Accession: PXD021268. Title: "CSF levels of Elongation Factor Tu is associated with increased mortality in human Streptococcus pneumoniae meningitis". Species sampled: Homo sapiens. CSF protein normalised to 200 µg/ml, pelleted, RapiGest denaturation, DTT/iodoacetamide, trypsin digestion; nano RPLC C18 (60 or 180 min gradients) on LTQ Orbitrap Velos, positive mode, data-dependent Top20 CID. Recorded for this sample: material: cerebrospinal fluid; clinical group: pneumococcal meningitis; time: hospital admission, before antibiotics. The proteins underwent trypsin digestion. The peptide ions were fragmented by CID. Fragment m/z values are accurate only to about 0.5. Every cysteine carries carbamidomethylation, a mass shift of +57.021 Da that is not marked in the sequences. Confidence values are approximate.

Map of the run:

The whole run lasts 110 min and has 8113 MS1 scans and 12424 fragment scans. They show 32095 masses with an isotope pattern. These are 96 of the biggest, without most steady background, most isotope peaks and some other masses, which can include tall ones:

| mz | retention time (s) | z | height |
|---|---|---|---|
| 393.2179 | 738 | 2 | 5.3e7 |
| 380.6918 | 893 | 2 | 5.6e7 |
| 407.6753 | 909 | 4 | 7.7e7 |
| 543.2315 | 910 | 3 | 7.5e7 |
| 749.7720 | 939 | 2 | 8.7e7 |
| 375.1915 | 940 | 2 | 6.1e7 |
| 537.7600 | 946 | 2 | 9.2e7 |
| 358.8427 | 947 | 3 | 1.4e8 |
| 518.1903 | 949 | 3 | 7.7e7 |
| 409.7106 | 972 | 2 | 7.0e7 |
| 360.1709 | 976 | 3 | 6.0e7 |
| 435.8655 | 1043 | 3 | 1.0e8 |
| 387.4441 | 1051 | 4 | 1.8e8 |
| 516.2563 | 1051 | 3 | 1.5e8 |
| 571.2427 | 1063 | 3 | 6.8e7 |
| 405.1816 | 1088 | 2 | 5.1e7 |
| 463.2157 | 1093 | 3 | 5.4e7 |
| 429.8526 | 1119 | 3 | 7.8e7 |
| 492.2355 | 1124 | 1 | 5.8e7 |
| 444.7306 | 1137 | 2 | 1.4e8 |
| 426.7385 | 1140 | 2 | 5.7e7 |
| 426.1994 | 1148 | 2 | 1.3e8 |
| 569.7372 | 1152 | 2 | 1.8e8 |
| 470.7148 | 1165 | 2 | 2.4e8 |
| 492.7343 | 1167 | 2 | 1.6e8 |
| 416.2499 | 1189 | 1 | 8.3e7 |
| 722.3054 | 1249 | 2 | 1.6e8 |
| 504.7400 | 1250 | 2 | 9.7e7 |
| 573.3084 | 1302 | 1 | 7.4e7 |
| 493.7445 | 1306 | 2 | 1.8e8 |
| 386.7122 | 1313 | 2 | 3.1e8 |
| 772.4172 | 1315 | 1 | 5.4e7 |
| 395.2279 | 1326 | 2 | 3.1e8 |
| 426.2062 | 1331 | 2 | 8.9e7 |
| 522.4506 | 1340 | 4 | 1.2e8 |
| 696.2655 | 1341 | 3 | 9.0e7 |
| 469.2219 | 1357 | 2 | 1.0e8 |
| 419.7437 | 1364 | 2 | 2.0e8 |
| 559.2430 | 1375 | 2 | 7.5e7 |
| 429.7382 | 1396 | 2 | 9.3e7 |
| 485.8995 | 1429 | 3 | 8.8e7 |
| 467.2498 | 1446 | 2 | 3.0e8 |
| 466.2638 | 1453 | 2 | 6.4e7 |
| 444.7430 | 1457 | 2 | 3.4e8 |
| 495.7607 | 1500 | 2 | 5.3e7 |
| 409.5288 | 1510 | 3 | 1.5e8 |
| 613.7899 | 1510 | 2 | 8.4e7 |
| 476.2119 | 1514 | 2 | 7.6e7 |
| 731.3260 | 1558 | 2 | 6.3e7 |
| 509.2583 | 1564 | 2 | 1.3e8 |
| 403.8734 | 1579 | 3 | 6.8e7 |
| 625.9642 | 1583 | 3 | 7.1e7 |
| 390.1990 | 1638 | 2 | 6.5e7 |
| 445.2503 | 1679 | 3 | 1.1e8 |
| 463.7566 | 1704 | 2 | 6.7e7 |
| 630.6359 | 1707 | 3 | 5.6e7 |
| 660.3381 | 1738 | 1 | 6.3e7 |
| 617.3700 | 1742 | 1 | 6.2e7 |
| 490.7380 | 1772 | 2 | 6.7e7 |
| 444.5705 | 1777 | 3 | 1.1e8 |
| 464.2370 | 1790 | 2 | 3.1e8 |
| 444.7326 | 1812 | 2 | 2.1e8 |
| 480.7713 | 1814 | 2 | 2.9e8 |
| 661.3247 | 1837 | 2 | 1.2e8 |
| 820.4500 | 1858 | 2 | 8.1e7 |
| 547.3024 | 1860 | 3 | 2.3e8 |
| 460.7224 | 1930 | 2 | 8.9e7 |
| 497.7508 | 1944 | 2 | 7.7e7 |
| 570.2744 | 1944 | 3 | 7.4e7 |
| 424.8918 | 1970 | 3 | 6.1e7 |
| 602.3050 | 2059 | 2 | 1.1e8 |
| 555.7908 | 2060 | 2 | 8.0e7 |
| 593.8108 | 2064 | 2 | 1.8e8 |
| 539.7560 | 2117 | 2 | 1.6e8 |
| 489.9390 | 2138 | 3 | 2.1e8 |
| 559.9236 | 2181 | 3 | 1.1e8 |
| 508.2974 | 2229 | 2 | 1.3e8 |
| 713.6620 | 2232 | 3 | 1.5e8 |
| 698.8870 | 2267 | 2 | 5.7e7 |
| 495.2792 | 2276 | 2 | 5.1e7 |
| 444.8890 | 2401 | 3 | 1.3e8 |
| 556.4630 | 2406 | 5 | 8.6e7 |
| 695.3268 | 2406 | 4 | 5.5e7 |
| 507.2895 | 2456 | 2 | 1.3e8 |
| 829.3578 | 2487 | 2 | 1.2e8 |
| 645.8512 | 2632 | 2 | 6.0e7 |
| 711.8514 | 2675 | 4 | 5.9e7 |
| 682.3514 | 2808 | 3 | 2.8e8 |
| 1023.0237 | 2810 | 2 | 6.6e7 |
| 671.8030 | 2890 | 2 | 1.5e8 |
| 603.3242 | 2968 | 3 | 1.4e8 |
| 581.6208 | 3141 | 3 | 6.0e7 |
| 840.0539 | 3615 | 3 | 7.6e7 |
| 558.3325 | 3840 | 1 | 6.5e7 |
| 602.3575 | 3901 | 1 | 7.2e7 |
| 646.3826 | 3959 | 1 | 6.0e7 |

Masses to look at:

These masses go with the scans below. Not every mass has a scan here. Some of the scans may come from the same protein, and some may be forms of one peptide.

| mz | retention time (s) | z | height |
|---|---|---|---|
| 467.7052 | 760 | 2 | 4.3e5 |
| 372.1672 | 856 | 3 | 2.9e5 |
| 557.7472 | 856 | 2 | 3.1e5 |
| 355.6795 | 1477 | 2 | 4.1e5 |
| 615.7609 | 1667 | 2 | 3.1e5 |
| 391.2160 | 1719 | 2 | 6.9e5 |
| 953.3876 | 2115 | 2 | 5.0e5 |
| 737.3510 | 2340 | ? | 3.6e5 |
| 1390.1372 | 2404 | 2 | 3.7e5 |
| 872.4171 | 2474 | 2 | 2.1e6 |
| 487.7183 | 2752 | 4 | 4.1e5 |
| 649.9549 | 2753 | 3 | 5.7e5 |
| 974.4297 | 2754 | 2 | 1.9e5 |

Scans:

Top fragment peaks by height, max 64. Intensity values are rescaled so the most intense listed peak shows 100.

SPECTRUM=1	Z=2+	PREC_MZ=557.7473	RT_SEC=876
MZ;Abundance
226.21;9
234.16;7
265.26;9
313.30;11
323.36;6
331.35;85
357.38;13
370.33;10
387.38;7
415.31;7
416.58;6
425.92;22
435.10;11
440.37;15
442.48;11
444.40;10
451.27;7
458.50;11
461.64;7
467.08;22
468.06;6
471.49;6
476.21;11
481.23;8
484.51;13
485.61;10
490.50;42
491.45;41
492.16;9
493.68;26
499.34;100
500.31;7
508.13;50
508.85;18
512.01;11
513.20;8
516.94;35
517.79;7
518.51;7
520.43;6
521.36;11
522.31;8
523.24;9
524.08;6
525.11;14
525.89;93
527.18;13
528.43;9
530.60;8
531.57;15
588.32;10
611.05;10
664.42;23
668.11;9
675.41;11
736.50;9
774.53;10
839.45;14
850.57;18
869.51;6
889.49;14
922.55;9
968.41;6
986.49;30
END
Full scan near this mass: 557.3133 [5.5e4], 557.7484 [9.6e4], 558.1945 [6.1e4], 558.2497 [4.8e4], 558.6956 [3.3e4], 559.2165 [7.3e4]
Matches: {"KPDVSHGEM[+15.9949]V": "99%"}
Source protein: C4b-binding protein alpha chain (C4BPA, P04003)
What each peak is:
b2: 226.21
y2: 265.26
a3: 313.30
b3-H2O: 323.36
b8++: 425.92
b4: 440.37
y4: 451.27
b9++: 499.34
y5: 588.32
b6: 664.42
y6: 675.41
y7: 774.53
b8: 850.57
y8: 889.49
y9: 986.49

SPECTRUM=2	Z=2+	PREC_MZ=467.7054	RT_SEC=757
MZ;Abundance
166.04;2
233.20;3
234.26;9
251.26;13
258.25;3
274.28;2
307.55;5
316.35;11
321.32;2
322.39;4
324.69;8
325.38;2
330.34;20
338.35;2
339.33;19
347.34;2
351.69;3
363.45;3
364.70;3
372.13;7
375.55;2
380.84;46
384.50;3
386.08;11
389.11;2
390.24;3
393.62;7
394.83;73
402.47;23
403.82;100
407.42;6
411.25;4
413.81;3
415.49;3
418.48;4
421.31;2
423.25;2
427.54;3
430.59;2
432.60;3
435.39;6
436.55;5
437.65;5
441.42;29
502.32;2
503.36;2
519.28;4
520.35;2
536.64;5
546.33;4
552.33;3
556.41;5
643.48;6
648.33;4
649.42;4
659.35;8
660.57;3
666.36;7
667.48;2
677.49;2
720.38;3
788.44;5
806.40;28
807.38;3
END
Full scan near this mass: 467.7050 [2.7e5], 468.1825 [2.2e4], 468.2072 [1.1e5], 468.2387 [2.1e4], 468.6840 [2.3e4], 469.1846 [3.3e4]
Matches: {"LHELQEK and a calcium ion in place of two protons (+37.947 Da), position not fixed by the fragments": "90%"}
Source protein: Apolipoprotein A-I (APOA1, P02647)
What each peak is:
b2-H2O: 233.20
b2-NH3: 234.26
b2: 251.26
y2-H2O: 258.25
b5++: 330.34
a3: 390.24
b6++: 394.83
y6-H2O++: 402.47
b5: 659.35
y5-H2O: 666.36
b6: 788.44

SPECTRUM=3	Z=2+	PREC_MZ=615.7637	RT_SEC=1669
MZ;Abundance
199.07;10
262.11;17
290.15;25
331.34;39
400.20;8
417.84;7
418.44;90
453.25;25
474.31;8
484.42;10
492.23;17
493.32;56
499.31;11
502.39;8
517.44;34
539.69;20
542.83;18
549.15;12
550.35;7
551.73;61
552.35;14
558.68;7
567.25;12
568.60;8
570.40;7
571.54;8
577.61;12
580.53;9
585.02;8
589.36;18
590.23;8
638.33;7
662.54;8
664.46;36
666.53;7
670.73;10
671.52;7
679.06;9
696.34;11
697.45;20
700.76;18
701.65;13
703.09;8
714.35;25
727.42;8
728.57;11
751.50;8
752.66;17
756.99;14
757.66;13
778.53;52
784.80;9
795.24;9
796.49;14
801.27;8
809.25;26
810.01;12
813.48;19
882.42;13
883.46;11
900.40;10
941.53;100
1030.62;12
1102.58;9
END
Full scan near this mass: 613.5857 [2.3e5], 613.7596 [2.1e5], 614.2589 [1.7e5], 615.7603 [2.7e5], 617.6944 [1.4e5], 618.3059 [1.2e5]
Matches: {"CEYNFVSPSK": "99%"}
Source protein: Complement factor H-related protein 1 (CFHR1, Q03591) (or a close relative)
What each peak is:
a2: 262.11
b2: 290.15
y3: 331.34
y4: 418.44
b3: 453.25
y5: 517.44
b4: 567.25
y6: 664.46
b5-H2O: 696.34
b5: 714.35
y7: 778.53
b6-NH3: 796.49
b6: 813.48
b7-H2O: 882.42
b7: 900.40
y8: 941.53

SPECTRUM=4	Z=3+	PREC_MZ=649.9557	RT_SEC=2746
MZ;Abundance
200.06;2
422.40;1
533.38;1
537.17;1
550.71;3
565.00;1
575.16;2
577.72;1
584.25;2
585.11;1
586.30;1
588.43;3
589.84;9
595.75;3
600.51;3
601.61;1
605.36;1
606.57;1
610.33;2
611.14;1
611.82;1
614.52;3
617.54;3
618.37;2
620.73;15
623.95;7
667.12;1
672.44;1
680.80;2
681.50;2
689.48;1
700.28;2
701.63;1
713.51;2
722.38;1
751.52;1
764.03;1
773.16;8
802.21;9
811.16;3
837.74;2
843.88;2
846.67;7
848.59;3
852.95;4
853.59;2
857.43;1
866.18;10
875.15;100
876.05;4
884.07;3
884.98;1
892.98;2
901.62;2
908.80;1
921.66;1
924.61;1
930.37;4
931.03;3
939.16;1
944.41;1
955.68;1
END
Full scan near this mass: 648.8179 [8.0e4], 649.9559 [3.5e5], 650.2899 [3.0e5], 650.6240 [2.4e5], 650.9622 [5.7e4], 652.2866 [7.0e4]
Matches: {"AQGFTEDTIVFLPQTDK with a calcium ion in place of two protons (+37.947 Da); the site is not settled": "90%"}
Source protein: Prostaglandin-H2 D-isomerase (PTGDS, P41222)
What each peak is:
b10++: 550.71
y5: 588.43
b12++: 680.80
y13++: 773.16
y14++: 846.67
y7: 848.59
y15-H2O++: 866.18
y15++: 875.15

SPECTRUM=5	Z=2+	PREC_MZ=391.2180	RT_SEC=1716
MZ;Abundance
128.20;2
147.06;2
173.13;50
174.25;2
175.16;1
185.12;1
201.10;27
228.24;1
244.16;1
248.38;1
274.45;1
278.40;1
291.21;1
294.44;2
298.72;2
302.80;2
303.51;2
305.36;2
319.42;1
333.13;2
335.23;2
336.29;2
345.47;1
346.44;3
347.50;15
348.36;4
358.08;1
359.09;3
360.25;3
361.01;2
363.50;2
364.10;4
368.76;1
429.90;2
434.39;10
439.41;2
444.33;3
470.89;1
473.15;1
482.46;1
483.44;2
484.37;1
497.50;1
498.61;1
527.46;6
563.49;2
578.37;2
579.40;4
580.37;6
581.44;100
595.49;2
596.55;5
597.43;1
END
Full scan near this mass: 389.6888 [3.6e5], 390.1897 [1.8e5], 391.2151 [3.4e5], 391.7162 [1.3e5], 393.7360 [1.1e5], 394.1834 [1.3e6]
Matches: {"SLFSVTK": "95%"}
Source protein: Plasminogen (PLG, P00747) (or a close relative)
What each peak is:
a2: 173.13
b2: 201.10
y3: 347.50
y4: 434.39
y5: 581.44

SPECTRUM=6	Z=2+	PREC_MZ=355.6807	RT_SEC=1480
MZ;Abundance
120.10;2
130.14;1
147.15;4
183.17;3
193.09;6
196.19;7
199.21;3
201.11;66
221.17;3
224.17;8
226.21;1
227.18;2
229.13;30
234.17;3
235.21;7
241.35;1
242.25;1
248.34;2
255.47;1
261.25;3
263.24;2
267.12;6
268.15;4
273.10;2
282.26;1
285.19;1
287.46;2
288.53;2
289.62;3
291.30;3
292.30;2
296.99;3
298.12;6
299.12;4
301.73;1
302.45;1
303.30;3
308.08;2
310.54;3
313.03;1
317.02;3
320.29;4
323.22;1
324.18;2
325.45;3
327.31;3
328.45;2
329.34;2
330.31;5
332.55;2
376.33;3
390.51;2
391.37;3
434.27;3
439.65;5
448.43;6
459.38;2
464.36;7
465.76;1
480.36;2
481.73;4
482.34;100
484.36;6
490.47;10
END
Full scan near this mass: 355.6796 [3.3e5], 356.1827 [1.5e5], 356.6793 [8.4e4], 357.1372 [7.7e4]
Matches: {"EAPPSPL": "55%"}
Source protein: EMILIN-3 (EMILIN3, Q9NT22) (or a close relative), if the peptide is right
What each peak is:
b2: 201.11
y2: 229.13
b5: 482.34

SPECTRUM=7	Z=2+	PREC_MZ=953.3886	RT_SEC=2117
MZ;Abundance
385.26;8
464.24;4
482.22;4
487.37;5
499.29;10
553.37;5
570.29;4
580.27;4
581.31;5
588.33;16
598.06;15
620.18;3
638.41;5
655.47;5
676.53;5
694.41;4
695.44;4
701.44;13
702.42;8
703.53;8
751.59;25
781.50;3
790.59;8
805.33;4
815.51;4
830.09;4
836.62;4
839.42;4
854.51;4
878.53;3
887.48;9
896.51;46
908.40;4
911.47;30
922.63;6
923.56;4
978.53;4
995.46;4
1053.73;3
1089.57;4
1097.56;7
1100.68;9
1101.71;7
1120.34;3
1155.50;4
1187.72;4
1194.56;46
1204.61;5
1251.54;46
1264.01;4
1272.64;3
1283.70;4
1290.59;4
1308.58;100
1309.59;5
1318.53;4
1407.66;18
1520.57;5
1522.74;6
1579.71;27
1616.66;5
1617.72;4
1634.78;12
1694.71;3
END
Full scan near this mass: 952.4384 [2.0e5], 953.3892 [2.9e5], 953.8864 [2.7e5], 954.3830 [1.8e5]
Matches: {"NPDGDVGGPWCYTTNPR": "99%"}
Source protein: Plasminogen (PLG, P00747)
What each peak is:
b5-NH3: 482.22
y4: 487.37
b5: 499.29
b6-H2O: 580.27
b6-NH3: 581.31
y5: 588.33
y9++: 598.06
b7-NH3: 638.41
b8-H2O: 694.41
y6: 751.59
y16-H2O++: 887.48
y16++: 896.51
y7: 911.47
b10-NH3: 978.53
b10: 995.46
y8: 1097.56
b11: 1155.50
y9: 1194.56
y10: 1251.54
y11: 1308.58
y11 M+1: 1309.59
b12: 1318.53
y12: 1407.66
b14: 1520.57
y13: 1522.74
y14: 1579.71
b15-H2O: 1616.66
b15: 1634.78
y15: 1694.71

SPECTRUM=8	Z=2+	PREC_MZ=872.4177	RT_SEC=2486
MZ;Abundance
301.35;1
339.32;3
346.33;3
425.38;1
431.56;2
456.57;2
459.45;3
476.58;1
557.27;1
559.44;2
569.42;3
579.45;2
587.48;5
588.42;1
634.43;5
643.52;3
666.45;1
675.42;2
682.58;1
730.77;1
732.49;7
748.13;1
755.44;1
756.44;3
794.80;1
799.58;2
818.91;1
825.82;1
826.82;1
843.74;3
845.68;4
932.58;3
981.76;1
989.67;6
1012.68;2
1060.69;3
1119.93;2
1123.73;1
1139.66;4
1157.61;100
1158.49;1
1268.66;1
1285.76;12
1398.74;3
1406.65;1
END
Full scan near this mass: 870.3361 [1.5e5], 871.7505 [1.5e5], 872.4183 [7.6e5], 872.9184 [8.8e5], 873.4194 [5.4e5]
Matches: {"TMLLQPAGSLGSYSYR": "99%"}
Source protein: Prostaglandin-H2 D-isomerase (PTGDS, P41222)
What each peak is:
b3: 346.33
y3: 425.38
b4: 459.45
a5: 559.44
b5-H2O: 569.42
y11++: 579.45
b5: 587.48
y12-H2O++: 634.43
y12++: 643.52
y5: 675.42
y6: 732.49
y14++: 756.44
y7: 845.68
y8: 932.58
y9: 989.67
b10: 1012.68
y10: 1060.69
y11: 1157.61
y11 M+1: 1158.49
y12: 1285.76
y13: 1398.74

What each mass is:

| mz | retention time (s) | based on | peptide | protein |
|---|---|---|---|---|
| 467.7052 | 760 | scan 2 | LHELQEK, carrying a calcium ion in place of two protons (+37.947 Da) at an undetermined site | APOA1 |
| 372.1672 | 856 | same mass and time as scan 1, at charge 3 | KPDVSHGEM[+15.9949]V | C4BPA |
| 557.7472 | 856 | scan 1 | KPDVSHGEM[+15.9949]V | C4BPA |
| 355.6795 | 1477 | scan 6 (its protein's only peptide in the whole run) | EAPPSPL (uncertain) | EMILIN3 (or a close relative), if the peptide is right (rests on one peptide) |
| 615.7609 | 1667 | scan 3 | CEYNFVSPSK | CFHR1 (or a close relative) |
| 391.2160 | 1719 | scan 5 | SLFSVTK | PLG (or a close relative) |
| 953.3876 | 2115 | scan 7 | NPDGDVGGPWCYTTNPR | PLG |
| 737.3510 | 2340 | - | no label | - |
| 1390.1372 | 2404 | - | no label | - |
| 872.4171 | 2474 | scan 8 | TMLLQPAGSLGSYSYR | PTGDS |
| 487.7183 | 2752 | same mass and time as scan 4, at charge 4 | AQGFTEDTIVFLPQTDK + a calcium ion in place of two protons (+37.947 Da) (site open) | PTGDS |
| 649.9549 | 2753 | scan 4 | AQGFTEDTIVFLPQTDK and a calcium ion in place of two protons (+37.947 Da), position not fixed by the fragments | PTGDS |
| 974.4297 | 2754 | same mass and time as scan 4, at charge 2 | AQGFTEDTIVFLPQTDK with a calcium ion in place of two protons (+37.947 Da); the site is not settled | PTGDS |

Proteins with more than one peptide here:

- Scans 4 and 8: 2 peptides of Prostaglandin-H2 D-isomerase (PTGDS, P41222). These scans cover residues 93-108 and 169-185 of its 190 residues.
- Scans 5 and 7: 2 peptides of Plasminogen (PLG, P00747). These scans cover residues 32-38 and 533-549 of its 810 residues. 1 of the peptides could also come from a close relative.